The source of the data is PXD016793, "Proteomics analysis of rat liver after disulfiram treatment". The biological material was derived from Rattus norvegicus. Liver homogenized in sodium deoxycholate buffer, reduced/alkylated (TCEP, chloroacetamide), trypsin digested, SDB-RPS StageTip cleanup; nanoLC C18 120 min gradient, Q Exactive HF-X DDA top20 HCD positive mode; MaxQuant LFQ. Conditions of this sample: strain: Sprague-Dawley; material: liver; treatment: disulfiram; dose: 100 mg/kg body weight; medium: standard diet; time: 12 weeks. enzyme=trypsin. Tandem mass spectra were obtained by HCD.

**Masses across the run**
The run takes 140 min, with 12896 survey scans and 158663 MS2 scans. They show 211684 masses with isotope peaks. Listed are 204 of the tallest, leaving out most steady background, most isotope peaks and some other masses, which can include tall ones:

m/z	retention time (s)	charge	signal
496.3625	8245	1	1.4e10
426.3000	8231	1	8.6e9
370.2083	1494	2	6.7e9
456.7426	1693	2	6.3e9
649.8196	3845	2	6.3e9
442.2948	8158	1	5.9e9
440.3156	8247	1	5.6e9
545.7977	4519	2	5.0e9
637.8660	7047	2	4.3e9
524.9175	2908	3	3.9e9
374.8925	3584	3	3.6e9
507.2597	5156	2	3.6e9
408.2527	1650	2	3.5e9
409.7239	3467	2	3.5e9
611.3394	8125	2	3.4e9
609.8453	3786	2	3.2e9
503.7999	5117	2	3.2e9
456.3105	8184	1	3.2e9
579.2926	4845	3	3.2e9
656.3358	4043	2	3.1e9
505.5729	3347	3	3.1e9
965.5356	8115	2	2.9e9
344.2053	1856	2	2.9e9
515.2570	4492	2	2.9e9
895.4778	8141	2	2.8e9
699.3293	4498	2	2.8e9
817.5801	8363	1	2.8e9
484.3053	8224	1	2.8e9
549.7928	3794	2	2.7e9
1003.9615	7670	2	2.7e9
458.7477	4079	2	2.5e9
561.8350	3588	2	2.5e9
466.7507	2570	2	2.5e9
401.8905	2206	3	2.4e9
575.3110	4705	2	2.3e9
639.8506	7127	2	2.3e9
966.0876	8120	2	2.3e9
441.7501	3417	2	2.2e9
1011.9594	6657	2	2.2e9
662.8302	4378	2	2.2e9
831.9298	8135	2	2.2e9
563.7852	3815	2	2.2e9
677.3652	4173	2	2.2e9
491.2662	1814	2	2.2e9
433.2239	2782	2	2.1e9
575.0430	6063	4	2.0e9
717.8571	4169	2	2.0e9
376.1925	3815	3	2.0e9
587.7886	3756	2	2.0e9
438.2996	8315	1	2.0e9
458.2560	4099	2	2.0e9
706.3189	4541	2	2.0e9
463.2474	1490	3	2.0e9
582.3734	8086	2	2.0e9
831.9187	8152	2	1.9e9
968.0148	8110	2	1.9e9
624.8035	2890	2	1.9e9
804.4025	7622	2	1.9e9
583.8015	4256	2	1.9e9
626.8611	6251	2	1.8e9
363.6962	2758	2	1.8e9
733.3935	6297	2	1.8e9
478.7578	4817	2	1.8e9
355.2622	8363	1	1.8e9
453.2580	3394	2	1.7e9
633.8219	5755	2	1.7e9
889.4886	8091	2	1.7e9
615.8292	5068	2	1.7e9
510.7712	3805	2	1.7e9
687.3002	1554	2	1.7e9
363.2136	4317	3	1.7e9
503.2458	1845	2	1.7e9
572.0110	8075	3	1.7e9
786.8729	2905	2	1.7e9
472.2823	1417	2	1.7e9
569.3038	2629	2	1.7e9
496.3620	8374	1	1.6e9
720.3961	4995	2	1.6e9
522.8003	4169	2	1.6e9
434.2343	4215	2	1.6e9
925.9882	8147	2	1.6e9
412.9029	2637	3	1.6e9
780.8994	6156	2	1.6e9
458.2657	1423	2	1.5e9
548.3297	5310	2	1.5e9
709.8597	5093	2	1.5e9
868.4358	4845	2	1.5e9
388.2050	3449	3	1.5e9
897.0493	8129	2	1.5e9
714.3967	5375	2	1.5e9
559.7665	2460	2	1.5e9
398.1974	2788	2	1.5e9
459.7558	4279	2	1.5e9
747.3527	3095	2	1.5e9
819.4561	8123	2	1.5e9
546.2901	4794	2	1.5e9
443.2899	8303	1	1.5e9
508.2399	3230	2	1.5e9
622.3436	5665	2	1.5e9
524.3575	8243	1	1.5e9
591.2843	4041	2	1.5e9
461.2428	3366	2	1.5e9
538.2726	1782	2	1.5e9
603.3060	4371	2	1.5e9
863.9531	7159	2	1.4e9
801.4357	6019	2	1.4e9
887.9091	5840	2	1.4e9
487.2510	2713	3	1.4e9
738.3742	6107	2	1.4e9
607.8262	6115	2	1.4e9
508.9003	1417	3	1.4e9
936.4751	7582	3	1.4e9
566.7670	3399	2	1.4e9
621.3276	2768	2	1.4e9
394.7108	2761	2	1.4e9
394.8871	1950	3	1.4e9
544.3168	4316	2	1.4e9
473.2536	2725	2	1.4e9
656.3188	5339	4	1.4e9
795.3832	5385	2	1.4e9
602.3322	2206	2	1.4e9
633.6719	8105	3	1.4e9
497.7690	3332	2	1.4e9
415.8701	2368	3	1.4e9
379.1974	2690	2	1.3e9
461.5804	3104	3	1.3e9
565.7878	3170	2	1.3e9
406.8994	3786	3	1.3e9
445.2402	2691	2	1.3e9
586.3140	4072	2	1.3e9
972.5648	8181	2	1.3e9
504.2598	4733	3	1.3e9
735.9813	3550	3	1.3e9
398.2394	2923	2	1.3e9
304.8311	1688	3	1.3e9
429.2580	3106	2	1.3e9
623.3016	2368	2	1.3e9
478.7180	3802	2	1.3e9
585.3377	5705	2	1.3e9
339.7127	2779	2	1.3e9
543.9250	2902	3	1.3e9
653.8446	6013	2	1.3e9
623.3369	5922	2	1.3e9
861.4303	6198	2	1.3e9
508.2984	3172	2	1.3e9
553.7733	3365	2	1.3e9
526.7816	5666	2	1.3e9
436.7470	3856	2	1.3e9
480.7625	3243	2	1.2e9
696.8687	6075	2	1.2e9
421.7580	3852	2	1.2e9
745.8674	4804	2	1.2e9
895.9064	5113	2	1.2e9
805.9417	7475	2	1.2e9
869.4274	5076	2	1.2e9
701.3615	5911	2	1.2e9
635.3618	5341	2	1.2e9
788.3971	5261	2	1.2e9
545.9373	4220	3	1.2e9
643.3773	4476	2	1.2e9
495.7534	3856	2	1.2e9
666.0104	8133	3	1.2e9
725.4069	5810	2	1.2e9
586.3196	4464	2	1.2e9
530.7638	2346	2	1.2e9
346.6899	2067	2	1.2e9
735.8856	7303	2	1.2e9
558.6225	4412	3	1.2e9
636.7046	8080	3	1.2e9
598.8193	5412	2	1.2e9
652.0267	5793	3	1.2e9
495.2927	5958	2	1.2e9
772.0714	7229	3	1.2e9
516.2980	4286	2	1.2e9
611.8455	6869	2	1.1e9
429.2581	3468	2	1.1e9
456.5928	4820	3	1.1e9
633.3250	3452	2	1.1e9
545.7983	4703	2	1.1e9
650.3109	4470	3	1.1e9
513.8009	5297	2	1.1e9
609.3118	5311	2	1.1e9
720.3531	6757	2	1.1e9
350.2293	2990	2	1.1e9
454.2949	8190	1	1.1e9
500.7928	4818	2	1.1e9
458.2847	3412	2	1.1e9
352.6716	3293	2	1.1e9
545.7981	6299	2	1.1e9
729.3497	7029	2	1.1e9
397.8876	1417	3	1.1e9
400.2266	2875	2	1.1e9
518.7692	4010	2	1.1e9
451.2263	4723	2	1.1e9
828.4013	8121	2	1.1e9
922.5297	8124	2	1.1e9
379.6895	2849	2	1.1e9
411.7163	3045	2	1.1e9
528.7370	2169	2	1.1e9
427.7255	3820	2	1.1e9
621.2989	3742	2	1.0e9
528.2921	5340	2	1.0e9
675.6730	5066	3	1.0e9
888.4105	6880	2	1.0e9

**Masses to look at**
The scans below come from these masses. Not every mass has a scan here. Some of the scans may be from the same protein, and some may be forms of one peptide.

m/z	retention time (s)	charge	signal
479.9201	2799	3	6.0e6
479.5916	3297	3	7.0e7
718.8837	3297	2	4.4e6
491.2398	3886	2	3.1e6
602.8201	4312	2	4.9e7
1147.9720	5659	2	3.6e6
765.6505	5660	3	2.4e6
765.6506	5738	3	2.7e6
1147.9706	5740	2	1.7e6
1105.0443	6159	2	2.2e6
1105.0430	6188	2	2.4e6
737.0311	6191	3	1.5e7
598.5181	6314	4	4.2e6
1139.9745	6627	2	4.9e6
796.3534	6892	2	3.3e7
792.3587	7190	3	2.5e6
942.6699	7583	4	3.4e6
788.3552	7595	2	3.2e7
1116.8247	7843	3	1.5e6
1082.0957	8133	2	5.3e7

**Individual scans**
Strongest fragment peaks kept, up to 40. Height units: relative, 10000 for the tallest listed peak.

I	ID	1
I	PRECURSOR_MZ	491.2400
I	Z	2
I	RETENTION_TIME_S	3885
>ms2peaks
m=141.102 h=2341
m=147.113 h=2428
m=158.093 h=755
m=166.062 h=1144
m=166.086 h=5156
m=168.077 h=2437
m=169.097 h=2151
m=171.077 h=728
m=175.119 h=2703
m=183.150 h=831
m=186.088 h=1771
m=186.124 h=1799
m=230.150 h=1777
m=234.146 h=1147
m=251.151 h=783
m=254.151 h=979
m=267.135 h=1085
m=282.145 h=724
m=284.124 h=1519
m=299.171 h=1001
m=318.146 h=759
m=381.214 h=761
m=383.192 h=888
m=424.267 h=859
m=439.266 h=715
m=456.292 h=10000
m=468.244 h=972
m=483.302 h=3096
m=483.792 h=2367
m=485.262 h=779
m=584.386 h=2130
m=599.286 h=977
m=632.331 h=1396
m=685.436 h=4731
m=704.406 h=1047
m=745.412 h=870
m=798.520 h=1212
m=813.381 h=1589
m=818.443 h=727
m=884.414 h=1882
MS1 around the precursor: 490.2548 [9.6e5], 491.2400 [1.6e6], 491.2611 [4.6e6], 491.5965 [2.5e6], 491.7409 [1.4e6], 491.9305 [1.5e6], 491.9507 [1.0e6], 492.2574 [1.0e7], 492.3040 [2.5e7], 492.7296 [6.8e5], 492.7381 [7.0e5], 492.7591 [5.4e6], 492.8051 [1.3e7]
Match: PADVMSFSK
Match probability: 99%
From: 4-aminobutyrate aminotransferase, mitochondrial (Abat, P50554)
What each peak is: 141.10 is a2, 147.11 is y1, 169.10 is b2, 234.15 is y2, 284.12 is b3, 318.15 is int VMS, 381.21 is y3, 383.19 is b4, 468.24 is y4, 599.29 is y5, 813.38 is y7, 884.41 is y8

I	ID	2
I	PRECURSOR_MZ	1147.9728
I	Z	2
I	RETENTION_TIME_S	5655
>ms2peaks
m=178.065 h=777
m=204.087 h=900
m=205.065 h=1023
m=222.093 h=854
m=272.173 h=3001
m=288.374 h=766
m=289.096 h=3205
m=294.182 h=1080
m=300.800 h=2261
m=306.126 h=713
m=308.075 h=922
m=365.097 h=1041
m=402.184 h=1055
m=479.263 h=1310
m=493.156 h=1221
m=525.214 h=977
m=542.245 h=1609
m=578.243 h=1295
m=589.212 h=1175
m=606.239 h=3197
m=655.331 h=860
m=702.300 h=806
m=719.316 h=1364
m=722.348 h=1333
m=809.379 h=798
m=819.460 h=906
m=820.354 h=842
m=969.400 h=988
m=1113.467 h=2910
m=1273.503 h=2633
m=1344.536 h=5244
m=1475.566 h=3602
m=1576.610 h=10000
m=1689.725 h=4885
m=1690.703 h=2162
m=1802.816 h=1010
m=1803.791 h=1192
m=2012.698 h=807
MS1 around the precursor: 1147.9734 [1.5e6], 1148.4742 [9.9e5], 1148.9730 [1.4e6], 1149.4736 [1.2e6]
Match: GM[Oxidation]C[Carbamidomethyl]QLITMAC[Carbamidomethyl]GSC[Carbamidomethyl]SNENAFK
Match probability: 99%
From: 4-aminobutyrate aminotransferase, mitochondrial (Abat, P50554)
What each peak is: 205.07 is b2, 289.10 is int C[Carbamidomethyl]Q, 294.18 is y2, 308.08 is int M[Oxidation]C[Carbamidomethyl], 365.10 is b3, 402.18 is int C[Carbamidomethyl]QL, 479.26 is y4, 493.16 is b4, 578.24 is a5, 589.21 is b5-NH3, 606.24 is b5, 702.30 is b6-NH3, 719.32 is b6, 722.35 is y6, 809.38 is y7, 969.40 is y8, 1113.47 is y10, 1273.50 is y11, 1344.54 is y12, 1475.57 is y13, 1576.61 is y14, 1689.73 is y15, 1802.82 is y16

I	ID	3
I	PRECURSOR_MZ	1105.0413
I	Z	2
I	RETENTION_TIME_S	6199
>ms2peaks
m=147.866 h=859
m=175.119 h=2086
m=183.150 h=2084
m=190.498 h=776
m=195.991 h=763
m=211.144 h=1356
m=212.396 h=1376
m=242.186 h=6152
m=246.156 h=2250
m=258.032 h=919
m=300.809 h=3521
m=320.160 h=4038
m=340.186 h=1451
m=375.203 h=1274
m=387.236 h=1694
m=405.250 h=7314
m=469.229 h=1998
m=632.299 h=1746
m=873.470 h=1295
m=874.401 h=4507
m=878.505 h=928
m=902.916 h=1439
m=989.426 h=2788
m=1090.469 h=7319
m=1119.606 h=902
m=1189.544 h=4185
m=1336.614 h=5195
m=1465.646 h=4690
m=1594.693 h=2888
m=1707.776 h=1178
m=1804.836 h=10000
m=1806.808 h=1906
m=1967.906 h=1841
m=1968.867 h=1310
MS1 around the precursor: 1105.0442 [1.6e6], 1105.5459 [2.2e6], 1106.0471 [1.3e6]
Match: LKYPLEEFVTDNQQEEAR
Match probability: 99%
From: 4-aminobutyrate aminotransferase, mitochondrial (Abat, P50554)
What each peak is: 175.12 is y1, 183.15 is int PL-CO, 211.14 is int PL, 242.19 is b2, 246.16 is y2, 340.19 is int PLE, 375.20 is y3, 387.24 is b3-H2O, 405.25 is b3, 469.23 is int PLEE, 632.30 is y5, 873.47 is b7, 874.40 is y7, 902.92 is y15^2+, 989.43 is y8, 1090.47 is y9, 1119.61 is b9, 1189.54 is y10, 1336.61 is y11, 1465.65 is y12, 1594.69 is y13, 1707.78 is y14, 1804.84 is y15, 1967.91 is y16

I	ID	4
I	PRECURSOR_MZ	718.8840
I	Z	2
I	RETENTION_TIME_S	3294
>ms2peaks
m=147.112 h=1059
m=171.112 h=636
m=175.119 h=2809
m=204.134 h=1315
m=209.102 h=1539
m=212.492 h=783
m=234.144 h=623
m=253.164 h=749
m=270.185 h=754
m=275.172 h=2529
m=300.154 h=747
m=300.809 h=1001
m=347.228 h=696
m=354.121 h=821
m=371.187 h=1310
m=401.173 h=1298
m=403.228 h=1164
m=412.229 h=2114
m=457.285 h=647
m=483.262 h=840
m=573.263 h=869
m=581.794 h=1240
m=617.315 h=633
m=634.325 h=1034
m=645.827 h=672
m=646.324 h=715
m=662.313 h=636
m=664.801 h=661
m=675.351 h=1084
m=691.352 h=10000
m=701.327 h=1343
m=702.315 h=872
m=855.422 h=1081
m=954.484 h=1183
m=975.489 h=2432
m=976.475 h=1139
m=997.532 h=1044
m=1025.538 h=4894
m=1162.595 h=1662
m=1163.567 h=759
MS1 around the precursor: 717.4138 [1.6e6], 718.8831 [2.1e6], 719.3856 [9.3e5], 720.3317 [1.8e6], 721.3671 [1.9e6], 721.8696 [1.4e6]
Match: REDLLNNVAHAGK
Match probability: 99%
From: 4-aminobutyrate aminotransferase, mitochondrial (Abat, P50554)
What each peak is: 147.11 is y1, 204.13 is y2, 275.17 is y3, 401.17 is b3, 412.23 is y4, 483.26 is y5, 581.79 is b10^2+, 617.32 is b11^2+, 645.83 is b12^2+, 646.32 is b12^2+ isotope, 855.42 is b7, 954.48 is b8, 997.53 is a9, 1025.54 is b9, 1162.60 is b10

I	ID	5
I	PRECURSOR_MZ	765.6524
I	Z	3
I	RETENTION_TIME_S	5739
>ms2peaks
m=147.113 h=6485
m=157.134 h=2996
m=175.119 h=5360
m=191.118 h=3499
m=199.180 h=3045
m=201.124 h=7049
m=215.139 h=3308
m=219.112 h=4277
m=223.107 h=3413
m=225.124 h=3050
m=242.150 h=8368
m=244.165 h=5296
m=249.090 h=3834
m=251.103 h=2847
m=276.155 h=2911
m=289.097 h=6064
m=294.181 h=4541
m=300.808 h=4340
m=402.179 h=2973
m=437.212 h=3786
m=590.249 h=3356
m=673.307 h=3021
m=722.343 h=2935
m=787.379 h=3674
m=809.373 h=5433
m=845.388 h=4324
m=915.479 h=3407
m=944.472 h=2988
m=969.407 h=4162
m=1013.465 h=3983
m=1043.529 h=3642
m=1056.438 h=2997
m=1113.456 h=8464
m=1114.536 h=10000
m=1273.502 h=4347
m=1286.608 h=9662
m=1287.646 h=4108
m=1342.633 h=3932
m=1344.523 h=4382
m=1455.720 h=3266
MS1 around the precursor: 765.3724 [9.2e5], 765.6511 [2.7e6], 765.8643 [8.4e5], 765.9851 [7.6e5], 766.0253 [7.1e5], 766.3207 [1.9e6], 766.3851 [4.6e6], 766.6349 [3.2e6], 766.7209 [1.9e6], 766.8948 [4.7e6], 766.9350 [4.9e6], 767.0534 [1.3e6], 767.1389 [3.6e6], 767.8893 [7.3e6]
The same neutral mass as scan 2, in a different charge state. A modification may sit on another residue here, which would move the fragments between the two sites. Shared peaks include scan 2's y2, y6, y7, y8, y10, y11 and y12.
Match: GMC[Carbamidomethyl]QLITM[Oxidation]AC[Carbamidomethyl]GSC[Carbamidomethyl]SNENAFK
Match probability: 90%
Next best: GM[Oxidation]C[Carbamidomethyl]QLITMAC[Carbamidomethyl]GSC[Carbamidomethyl]SNENAFK [10%]
The site of the modification is ambiguous.
From: 4-aminobutyrate aminotransferase, mitochondrial (Abat, P50554)
What each peak is, taking the likeliest candidate: 147.11 is y1, 289.10 is int AC[Carbamidomethyl]G, 294.18 is y2, 402.18 is int C[Carbamidomethyl]QL, 590.25 is b5, 722.34 is y6, 809.37 is y7, 969.41 is y8, 1056.44 is y9, 1113.46 is y10, 1273.50 is y11, 1344.52 is y12

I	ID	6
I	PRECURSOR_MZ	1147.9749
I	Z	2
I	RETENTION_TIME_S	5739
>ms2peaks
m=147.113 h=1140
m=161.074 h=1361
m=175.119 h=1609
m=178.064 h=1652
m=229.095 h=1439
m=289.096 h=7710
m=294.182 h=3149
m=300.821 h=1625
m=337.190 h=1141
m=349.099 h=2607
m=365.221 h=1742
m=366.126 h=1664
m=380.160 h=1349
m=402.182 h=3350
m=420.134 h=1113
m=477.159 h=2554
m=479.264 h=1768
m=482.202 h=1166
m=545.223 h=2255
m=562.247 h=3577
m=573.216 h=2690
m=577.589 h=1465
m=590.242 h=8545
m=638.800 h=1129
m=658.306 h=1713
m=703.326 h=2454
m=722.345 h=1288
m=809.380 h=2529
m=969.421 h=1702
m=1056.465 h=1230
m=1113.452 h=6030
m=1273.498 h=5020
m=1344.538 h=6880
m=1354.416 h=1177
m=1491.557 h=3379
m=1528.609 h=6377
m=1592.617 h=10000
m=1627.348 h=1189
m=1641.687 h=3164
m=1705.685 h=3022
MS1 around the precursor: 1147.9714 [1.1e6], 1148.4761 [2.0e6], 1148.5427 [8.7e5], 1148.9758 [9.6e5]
Same neutral mass as scan 5, at another charge and at about the same time. Shared peaks include that scan's y1, y2, y6, y7, y8, y10, y11 and y12.
Match: GMC[Carbamidomethyl]QLITM[Oxidation]AC[Carbamidomethyl]GSC[Carbamidomethyl]SNENAFK
Match probability: 99%
From: 4-aminobutyrate aminotransferase, mitochondrial (Abat, P50554)
What each peak is: 147.11 is y1, 161.07 is a2, 289.10 is int C[Carbamidomethyl]Q, 294.18 is y2, 349.10 is b3, 365.22 is y3, 402.18 is int C[Carbamidomethyl]QL, 420.13 is int MC[Carbamidomethyl]Q, 477.16 is b4, 479.26 is y4, 562.25 is a5, 573.22 is b5-NH3, 590.24 is b5, 703.33 is b6, 722.35 is y6, 809.38 is y7, 969.42 is y8, 1113.45 is y10, 1273.50 is y11, 1344.54 is y12, 1491.56 is y13, 1528.61 is y14-CH4SO, 1592.62 is y14, 1705.69 is y15

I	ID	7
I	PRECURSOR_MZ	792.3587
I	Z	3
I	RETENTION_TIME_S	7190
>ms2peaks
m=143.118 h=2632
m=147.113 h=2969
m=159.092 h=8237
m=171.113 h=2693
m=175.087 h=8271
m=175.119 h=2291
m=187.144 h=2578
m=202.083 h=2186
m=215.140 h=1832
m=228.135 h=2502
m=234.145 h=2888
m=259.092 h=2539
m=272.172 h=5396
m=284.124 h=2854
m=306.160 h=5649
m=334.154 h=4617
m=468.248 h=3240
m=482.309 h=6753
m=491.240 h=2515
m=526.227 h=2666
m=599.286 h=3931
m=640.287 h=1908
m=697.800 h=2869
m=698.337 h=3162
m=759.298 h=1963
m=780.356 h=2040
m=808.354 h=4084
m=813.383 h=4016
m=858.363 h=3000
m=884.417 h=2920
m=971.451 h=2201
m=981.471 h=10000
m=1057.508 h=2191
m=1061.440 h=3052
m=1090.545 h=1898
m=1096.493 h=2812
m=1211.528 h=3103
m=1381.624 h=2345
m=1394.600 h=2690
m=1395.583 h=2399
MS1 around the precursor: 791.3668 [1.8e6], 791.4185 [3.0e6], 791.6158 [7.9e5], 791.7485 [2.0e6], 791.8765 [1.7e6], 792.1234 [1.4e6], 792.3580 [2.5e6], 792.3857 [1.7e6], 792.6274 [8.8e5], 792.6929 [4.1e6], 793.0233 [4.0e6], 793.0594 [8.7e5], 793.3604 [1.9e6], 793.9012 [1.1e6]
Relative to scan 1, this peptide measures about 1393.59 Da heavier. Recurring here: scan 1's y1, y2, y4, y5, y7 and y8.
Match: FWAHEHWGLDDPADVMSFSK
Match probability: 99%
From: 4-aminobutyrate aminotransferase, mitochondrial (Abat, P50554)
What each peak is: 143.12 is int GL-CO, 147.11 is y1, 159.09 is immonium W, 171.11 is int GL, 234.15 is y2, 284.12 is int DPA, 306.16 is a2, 334.15 is b2, 468.25 is y4, 491.24 is y9^2+, 526.23 is b8^2+, 599.29 is y5, 640.29 is b10^2+, 697.80 is b11^2+, 780.36 is a6, 808.35 is b6, 813.38 is y7, 884.42 is y8, 981.47 is y9, 1096.49 is y10, 1211.53 is y11, 1381.62 is y13, 1394.60 is b11

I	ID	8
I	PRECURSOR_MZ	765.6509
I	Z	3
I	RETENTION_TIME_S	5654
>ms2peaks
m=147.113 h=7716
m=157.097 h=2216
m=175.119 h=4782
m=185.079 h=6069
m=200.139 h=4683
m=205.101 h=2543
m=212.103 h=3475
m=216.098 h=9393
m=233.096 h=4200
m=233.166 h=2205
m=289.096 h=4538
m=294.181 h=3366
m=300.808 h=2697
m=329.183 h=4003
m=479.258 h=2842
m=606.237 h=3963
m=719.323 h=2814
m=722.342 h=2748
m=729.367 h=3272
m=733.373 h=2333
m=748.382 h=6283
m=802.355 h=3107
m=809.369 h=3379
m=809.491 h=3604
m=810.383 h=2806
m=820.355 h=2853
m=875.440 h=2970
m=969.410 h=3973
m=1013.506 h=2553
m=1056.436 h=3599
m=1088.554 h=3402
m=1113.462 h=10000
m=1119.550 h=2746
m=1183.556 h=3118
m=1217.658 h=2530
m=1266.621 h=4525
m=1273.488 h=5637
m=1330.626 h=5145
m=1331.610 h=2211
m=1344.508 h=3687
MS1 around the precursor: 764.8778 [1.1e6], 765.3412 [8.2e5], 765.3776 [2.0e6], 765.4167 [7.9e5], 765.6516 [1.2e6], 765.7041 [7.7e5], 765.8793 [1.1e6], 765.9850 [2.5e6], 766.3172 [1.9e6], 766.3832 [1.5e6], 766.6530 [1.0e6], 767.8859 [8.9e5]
The same neutral mass as scan 2, at another charge and at about the same time. Recurring here: scan 2's y2, y4, y6, y7, y8, y10, y11 and y12.
Match: GM[Oxidation]C[Carbamidomethyl]QLITMAC[Carbamidomethyl]GSC[Carbamidomethyl]SNENAFK
Match probability: 99%
From: 4-aminobutyrate aminotransferase, mitochondrial (Abat, P50554)
What each peak is: 147.11 is y1, 289.10 is int AC[Carbamidomethyl]G, 294.18 is y2, 479.26 is y4, 606.24 is b5, 719.32 is b6, 722.34 is y6, 802.36 is b7-H2O, 809.37 is y7, 820.36 is b7, 969.41 is y8, 1056.44 is y9, 1113.46 is y10, 1273.49 is y11, 1344.51 is y12

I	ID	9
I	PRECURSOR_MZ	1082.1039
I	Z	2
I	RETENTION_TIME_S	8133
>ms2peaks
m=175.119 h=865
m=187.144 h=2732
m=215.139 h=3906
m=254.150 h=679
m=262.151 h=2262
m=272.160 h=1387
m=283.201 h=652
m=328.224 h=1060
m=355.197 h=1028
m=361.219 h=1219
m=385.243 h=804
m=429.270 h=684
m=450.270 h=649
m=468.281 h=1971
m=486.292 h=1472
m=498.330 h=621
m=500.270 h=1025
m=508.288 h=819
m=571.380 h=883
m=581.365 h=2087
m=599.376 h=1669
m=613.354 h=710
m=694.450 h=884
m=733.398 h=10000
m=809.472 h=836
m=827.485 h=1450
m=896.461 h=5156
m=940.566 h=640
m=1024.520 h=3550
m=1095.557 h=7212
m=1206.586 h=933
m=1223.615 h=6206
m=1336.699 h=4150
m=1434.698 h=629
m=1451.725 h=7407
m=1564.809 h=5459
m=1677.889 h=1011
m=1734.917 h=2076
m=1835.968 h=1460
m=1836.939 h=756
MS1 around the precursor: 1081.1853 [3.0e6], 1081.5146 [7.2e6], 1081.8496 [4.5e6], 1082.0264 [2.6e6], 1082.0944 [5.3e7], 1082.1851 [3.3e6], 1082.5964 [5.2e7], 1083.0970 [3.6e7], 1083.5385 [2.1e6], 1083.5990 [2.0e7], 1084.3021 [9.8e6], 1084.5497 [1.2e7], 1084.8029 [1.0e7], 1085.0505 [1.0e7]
Match: TLLTGLLDLQAQYPQFVSR
Match probability: 90%
From: 4-aminobutyrate aminotransferase, mitochondrial (Abat, P50554)
What each peak is: 175.12 is y1, 187.14 is a2, 215.14 is b2, 254.15 is int LTG-H2O, 262.15 is y2, 272.16 is int LTG, 328.22 is b3, 361.22 is y3, 385.24 is int LLTG, 429.27 is b4, 468.28 is b5-H2O, 486.29 is b5, 508.29 is y4, 571.38 is a6, 581.37 is b6-H2O, 599.38 is b6, 694.45 is b7-H2O, 733.40 is y6, 809.47 is b8-H2O, 827.49 is b8, 896.46 is y7, 940.57 is b9, 1024.52 is y8, 1095.56 is y9, 1206.59 is y10-NH3, 1223.62 is y10, 1336.70 is y11, 1434.70 is y12-NH3, 1451.73 is y12, 1564.81 is y13, 1677.89 is y14, 1734.92 is y15, 1835.97 is y16

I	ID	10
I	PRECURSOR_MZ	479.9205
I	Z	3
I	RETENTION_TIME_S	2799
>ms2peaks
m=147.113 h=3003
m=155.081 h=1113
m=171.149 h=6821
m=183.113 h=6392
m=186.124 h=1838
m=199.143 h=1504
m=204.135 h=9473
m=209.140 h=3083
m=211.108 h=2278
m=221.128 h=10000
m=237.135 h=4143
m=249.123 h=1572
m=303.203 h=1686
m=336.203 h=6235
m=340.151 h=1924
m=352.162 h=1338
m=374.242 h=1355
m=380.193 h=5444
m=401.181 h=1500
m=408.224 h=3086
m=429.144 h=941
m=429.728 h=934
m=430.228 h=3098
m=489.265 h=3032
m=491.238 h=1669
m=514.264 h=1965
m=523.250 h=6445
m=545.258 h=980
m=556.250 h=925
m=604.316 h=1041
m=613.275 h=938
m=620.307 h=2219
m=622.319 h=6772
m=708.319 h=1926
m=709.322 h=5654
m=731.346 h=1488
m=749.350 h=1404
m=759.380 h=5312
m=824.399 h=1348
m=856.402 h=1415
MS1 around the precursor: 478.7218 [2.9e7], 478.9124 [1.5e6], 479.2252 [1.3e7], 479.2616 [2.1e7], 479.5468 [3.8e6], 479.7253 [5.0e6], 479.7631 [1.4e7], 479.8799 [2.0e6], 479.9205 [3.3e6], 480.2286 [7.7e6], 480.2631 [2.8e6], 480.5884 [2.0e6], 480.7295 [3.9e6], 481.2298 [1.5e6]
Match: REDLLN[Deamidated]NVAHAGK
Match probability: 15%
Next best: REDLLNN[Deamidated]VAHAGK [10%]; another sequence or form [75%]
The site of the modification is ambiguous.
From: 4-aminobutyrate aminotransferase, mitochondrial (Abat, P50554), if the peptide is right
What each peak is, taking the likeliest candidate: 147.11 is y1, 186.12 is y2-H2O, 204.14 is y2, 249.12 is b4-NH3^2+, 401.18 is b3, 514.26 is b4, 856.40 is b7

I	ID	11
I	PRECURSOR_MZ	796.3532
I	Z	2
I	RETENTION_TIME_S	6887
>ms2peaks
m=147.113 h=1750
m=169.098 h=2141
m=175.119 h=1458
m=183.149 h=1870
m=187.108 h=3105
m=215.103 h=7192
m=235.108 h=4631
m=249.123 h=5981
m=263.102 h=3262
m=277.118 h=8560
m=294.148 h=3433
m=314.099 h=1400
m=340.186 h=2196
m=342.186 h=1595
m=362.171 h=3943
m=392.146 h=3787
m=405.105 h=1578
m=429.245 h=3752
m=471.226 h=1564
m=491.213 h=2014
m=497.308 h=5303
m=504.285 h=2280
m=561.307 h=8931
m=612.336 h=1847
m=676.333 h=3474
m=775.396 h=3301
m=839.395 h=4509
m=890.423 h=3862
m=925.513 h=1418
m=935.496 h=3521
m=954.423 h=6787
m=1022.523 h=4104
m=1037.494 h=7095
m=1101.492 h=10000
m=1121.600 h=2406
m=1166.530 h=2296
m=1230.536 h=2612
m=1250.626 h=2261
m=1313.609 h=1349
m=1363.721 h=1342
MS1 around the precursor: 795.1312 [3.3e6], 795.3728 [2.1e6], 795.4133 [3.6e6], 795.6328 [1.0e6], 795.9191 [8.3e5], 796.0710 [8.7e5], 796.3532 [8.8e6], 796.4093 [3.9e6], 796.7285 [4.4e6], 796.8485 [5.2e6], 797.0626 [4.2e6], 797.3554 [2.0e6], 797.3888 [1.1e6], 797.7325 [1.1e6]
Match: VDFEFDYDGPLM[Oxidation]K
Match probability: 99%
From: 4-aminobutyrate aminotransferase, mitochondrial (Abat, P50554)
What each peak is: 147.11 is y1, 187.11 is a2, 215.10 is b2, 235.11 is int DF-CO, 263.10 is int DF, 277.12 is y2-NH3, 294.15 is y2, 362.17 is b3, 392.15 is int DFE, 491.21 is b4, 497.31 is y5-CH4SO, 504.29 is y4, 561.31 is y5, 612.34 is y6-CH4SO, 676.33 is y6, 775.40 is y7-CH4SO, 839.40 is y7, 890.42 is y8-CH4SO, 954.42 is y8, 1037.49 is y9-CH4SO, 1101.49 is y9, 1166.53 is y10-CH4SO, 1230.54 is y10, 1313.61 is y11-CH4SO

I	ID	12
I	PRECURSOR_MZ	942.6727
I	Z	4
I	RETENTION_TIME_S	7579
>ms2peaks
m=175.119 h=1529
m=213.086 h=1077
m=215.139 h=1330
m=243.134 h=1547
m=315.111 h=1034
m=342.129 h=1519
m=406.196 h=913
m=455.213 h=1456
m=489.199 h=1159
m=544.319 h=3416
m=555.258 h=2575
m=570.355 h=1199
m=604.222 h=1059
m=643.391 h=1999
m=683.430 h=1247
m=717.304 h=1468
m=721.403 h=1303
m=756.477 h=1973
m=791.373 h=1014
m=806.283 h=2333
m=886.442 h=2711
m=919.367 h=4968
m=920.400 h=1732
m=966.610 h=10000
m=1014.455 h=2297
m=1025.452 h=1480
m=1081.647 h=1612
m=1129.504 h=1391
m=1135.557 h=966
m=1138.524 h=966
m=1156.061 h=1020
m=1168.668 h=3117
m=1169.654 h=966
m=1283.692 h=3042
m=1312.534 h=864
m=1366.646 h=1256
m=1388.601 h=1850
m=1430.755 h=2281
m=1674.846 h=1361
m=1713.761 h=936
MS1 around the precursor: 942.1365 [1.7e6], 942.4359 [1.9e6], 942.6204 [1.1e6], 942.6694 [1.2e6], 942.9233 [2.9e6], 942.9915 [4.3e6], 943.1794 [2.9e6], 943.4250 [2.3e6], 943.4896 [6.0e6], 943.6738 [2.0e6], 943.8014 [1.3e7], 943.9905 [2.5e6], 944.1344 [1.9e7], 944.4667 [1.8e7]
Match: GFSKEELETC[Carbamidomethyl]MVNQSPGC[Carbamidomethyl]PDYSILSFM[Oxidation]GAFHGR
Match probability: 60%
Next best: another sequence or form [40%]
From: 4-aminobutyrate aminotransferase, mitochondrial (Abat, P50554), if the peptide is right
What each peak is: 175.12 is y1, 791.37 is y7, 1014.46 is y18^2+, 1025.45 is y9, 1138.52 is y10, 1312.53 is b11, 1713.76 is y15

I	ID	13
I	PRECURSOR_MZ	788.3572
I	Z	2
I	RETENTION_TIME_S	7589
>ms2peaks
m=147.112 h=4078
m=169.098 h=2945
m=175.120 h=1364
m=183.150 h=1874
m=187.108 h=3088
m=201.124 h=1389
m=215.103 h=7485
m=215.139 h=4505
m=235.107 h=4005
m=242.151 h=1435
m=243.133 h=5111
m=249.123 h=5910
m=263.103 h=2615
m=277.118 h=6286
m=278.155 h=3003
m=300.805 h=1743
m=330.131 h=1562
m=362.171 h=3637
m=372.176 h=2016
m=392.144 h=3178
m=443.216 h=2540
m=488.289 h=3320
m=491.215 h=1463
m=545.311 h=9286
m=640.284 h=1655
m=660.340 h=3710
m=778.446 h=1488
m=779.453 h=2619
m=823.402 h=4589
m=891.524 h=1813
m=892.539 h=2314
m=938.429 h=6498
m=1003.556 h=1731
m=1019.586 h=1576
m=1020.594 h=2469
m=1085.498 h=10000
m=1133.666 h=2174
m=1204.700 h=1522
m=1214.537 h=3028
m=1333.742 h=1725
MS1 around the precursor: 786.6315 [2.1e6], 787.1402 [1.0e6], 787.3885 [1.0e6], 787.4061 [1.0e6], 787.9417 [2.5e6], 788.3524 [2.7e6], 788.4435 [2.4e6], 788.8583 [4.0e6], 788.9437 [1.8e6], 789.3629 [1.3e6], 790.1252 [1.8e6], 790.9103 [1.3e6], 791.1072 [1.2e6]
Relative to scan 11, this peptide measures about 15.99 Da lighter. Shared peaks include scan 11's b2, b3, b4 and y1. Shifted by that mass: that scan's y2 to 278.16, y4 to 488.29, y5 to 545.31, y6 to 660.34, y7 to 823.40.
Match: VDFEFDYDGPLMK
Match probability: 99%
From: 4-aminobutyrate aminotransferase, mitochondrial (Abat, P50554)
What each peak is: 147.11 is y1, 187.11 is a2, 215.10 is b2, 235.11 is int DF-CO, 249.12 is int FE-CO, 263.10 is int DF, 277.12 is int FE, 278.16 is y2, 362.17 is b3, 392.14 is int DFE, 488.29 is y4, 491.22 is b4, 545.31 is y5, 660.34 is y6, 823.40 is y7, 938.43 is y8, 1085.50 is y9, 1214.54 is y10
Probable co-eluting peptide: IEEALQLYNQIIK (2+), giving 243.13 is b2, 372.18 is b3, 443.22 is b4, 778.45 is y6, 891.52 is y7, 1019.59 is y8

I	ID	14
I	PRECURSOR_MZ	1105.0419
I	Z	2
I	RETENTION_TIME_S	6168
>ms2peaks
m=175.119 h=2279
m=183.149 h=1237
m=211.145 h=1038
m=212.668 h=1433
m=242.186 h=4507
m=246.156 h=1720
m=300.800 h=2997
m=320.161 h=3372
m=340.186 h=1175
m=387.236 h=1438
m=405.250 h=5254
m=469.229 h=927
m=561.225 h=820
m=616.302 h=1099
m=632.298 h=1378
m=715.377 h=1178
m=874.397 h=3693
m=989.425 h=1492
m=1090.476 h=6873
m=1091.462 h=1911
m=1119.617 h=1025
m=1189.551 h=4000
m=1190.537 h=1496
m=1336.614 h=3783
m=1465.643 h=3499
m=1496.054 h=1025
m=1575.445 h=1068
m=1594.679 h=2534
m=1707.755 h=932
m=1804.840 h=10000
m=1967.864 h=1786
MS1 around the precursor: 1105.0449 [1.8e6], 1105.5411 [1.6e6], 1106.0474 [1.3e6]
Same precursor as scan 3. The peaks in common include that scan's y9, y10, y11, y12, y13, y14, y15 and y16.
Match: LKYPLEEFVTDNQQEEAR
Match probability: 99%
From: 4-aminobutyrate aminotransferase, mitochondrial (Abat, P50554)
What each peak is: 175.12 is y1, 183.15 is int PL-CO, 211.15 is int PL, 242.19 is b2, 246.16 is y2, 340.19 is int PLE, 387.24 is b3-H2O, 405.25 is b3, 469.23 is int PLEE, 616.30 is int PLEEF, 632.30 is y5, 874.40 is y7, 989.43 is y8, 1090.48 is y9, 1119.62 is b9, 1189.55 is y10, 1336.61 is y11, 1465.64 is y12, 1594.68 is y13, 1707.76 is y14, 1804.84 is y15, 1967.86 is y16

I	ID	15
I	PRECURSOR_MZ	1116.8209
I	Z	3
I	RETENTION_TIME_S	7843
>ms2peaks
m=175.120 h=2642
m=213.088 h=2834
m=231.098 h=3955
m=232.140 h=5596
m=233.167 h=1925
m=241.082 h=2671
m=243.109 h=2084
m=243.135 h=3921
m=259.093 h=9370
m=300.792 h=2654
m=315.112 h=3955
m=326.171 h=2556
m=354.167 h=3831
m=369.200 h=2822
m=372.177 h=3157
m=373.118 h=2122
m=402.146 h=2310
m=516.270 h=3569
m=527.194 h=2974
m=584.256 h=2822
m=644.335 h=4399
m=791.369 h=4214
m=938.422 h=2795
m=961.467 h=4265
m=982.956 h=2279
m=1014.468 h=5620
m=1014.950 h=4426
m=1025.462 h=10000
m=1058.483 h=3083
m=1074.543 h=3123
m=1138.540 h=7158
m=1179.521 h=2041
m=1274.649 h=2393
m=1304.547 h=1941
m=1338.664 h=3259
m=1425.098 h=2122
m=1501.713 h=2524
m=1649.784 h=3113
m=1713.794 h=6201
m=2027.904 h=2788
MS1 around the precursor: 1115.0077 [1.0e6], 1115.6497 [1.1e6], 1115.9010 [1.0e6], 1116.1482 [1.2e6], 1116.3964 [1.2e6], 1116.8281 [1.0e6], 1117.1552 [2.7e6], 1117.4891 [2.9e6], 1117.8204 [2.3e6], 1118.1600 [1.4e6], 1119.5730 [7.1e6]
Match: EELETC[Carbamidomethyl]MVNQSPGC[Carbamidomethyl]PDYSILSFM[Oxidation]GAFHGR
Match probability: 99%
From: 4-aminobutyrate aminotransferase, mitochondrial (Abat, P50554)
What each peak is: 175.12 is y1, 213.09 is int PD, 231.10 is a2, 232.14 is y2, 241.08 is b2-H2O, 243.11 is int NQ, 243.14 is int EL, 259.09 is b2, 315.11 is int PGC[Carbamidomethyl], 354.17 is b3-H2O, 369.20 is y3, 372.18 is b3, 373.12 is int C[Carbamidomethyl]PD, 402.15 is int SPGC[Carbamidomethyl], 516.27 is y4, 527.19 is int PGC[Carbamidomethyl]PD, 584.26 is b5-H2O, 644.34 is y6, 791.37 is y7, 938.42 is y8, 961.47 is y9-CH4SO, 1014.47 is y18^2+, 1025.46 is y9, 1074.54 is y10-CH4SO, 1138.54 is y10, 1338.66 is y12, 1501.71 is y13, 1713.79 is y15, 2027.90 is y18

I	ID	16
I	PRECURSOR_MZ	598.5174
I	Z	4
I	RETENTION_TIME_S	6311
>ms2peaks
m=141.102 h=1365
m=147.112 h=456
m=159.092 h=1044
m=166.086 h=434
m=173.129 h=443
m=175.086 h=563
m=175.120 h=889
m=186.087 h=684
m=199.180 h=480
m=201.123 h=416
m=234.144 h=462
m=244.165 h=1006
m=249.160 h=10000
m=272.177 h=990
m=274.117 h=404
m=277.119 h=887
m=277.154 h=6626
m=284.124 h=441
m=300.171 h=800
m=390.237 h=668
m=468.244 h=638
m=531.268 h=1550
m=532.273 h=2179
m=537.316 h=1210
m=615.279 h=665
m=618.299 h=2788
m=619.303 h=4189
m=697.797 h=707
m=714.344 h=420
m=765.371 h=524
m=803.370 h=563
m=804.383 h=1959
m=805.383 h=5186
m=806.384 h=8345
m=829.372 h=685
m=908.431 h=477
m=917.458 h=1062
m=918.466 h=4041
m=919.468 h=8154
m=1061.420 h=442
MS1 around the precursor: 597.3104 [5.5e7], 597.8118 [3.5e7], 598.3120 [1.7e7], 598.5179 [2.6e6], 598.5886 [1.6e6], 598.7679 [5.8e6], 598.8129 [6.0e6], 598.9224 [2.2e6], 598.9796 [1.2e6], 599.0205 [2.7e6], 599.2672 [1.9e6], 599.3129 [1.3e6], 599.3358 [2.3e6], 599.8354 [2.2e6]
Compared with scan 7, this peptide measures about 15.99 Da heavier. Shared peaks include scan 7's b11^2+, y1, y2 and y4. Moved by the same mass: that scan's y5 to 615.28, y7 to 829.37.
Match: FWAHEHWGLDDPADVM[Oxidation]SFSK
Match probability: 90%
From: 4-aminobutyrate aminotransferase, mitochondrial (Abat, P50554)
What each peak is: 147.11 is y1, 159.09 is immonium W, 234.14 is y2, 468.24 is y4, 615.28 is y5, 697.80 is b11^2+, 714.34 is y6, 765.37 is y7-CH4SO, 829.37 is y7
Probable co-eluting peptide: YIIWSPVC[Carbamidomethyl]R (2+), giving 175.12 is y1, 277.15 is b2, 390.24 is b3, 531.27 is y4, 618.30 is y5, 804.38 is y6, 917.46 is y7

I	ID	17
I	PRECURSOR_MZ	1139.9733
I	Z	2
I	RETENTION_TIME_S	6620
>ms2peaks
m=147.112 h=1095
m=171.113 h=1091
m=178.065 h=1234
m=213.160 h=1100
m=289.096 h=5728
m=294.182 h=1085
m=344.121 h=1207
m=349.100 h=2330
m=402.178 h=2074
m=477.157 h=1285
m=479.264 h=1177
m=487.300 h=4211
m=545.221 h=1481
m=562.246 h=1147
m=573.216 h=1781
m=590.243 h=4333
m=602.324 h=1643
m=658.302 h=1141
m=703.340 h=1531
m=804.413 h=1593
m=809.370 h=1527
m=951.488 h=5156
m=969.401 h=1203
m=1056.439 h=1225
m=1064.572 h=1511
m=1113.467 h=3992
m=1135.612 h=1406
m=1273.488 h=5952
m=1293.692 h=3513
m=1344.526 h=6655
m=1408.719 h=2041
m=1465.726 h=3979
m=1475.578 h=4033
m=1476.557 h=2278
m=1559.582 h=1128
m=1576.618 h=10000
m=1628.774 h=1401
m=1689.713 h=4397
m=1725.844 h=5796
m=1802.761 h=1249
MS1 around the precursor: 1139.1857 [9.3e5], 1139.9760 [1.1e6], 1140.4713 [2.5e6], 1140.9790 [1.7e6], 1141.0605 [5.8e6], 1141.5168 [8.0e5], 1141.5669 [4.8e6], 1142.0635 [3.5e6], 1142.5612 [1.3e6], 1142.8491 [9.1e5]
Against scan 8, the neutral mass is about 16.00 Da lighter. Shared peaks include that scan's y2, y4, y7, y8, y9, y10, y11 and y12. Shifted by that mass: that scan's b5 to 590.24, b6 to 703.34.
Match: GMC[Carbamidomethyl]QLITMAC[Carbamidomethyl]GSC[Carbamidomethyl]SNENAFK
Match probability: 99%
From: 4-aminobutyrate aminotransferase, mitochondrial (Abat, P50554)
What each peak is: 147.11 is y1, 289.10 is int C[Carbamidomethyl]Q, 294.18 is y2, 349.10 is b3, 402.18 is int C[Carbamidomethyl]QL, 477.16 is b4, 479.26 is y4, 562.25 is a5, 573.22 is b5-NH3, 590.24 is b5, 703.34 is b6, 809.37 is y7, 969.40 is y8, 1056.44 is y9, 1113.47 is y10, 1273.49 is y11, 1344.53 is y12, 1475.58 is y13, 1559.58 is y14-NH3, 1576.62 is y14, 1689.71 is y15, 1802.76 is y16

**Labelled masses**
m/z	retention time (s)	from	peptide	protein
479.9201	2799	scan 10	REDLLN[Deamidated]NVAHAGK (only a guess)	Abat, if the peptide is right
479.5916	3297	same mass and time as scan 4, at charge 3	REDLLNNVAHAGK	Abat
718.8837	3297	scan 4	REDLLNNVAHAGK	Abat
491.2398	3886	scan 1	PADVMSFSK	Abat
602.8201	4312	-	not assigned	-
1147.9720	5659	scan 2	GM[Oxidation]C[Carbamidomethyl]QLITMAC[Carbamidomethyl]GSC[Carbamidomethyl]SNENAFK	Abat
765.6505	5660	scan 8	GM[Oxidation]C[Carbamidomethyl]QLITMAC[Carbamidomethyl]GSC[Carbamidomethyl]SNENAFK	Abat
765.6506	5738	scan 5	GMC[Carbamidomethyl]QLITM[Oxidation]AC[Carbamidomethyl]GSC[Carbamidomethyl]SNENAFK (site uncertain)	Abat
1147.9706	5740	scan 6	GMC[Carbamidomethyl]QLITM[Oxidation]AC[Carbamidomethyl]GSC[Carbamidomethyl]SNENAFK	Abat
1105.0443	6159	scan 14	LKYPLEEFVTDNQQEEAR	Abat
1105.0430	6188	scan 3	LKYPLEEFVTDNQQEEAR	Abat
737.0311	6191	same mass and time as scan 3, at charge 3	LKYPLEEFVTDNQQEEAR	Abat
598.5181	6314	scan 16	FWAHEHWGLDDPADVM[Oxidation]SFSK	Abat
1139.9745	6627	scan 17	GMC[Carbamidomethyl]QLITMAC[Carbamidomethyl]GSC[Carbamidomethyl]SNENAFK	Abat
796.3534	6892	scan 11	VDFEFDYDGPLM[Oxidation]K	Abat
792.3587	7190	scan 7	FWAHEHWGLDDPADVMSFSK	Abat
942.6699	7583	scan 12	GFSKEELETC[Carbamidomethyl]MVNQSPGC[Carbamidomethyl]PDYSILSFM[Oxidation]GAFHGR (uncertain)	Abat, if the peptide is right
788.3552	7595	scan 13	VDFEFDYDGPLMK	Abat
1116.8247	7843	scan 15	EELETC[Carbamidomethyl]MVNQSPGC[Carbamidomethyl]PDYSILSFM[Oxidation]GAFHGR	Abat
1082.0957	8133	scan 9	TLLTGLLDLQAQYPQFVSR	Abat

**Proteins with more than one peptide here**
- Scans 1, 2, 3, 4, 5, 6, 7, 8, 9, 11, 13, 14, 15, 16 and 17: 8 peptides of 4-aminobutyrate aminotransferase, mitochondrial (Abat, P50554). These scans cover residues 35-47, 154-173, 192-220, 251-268, 338-357 and 401-432 of its 500 residues. Scans 10 and 12 may belong here too.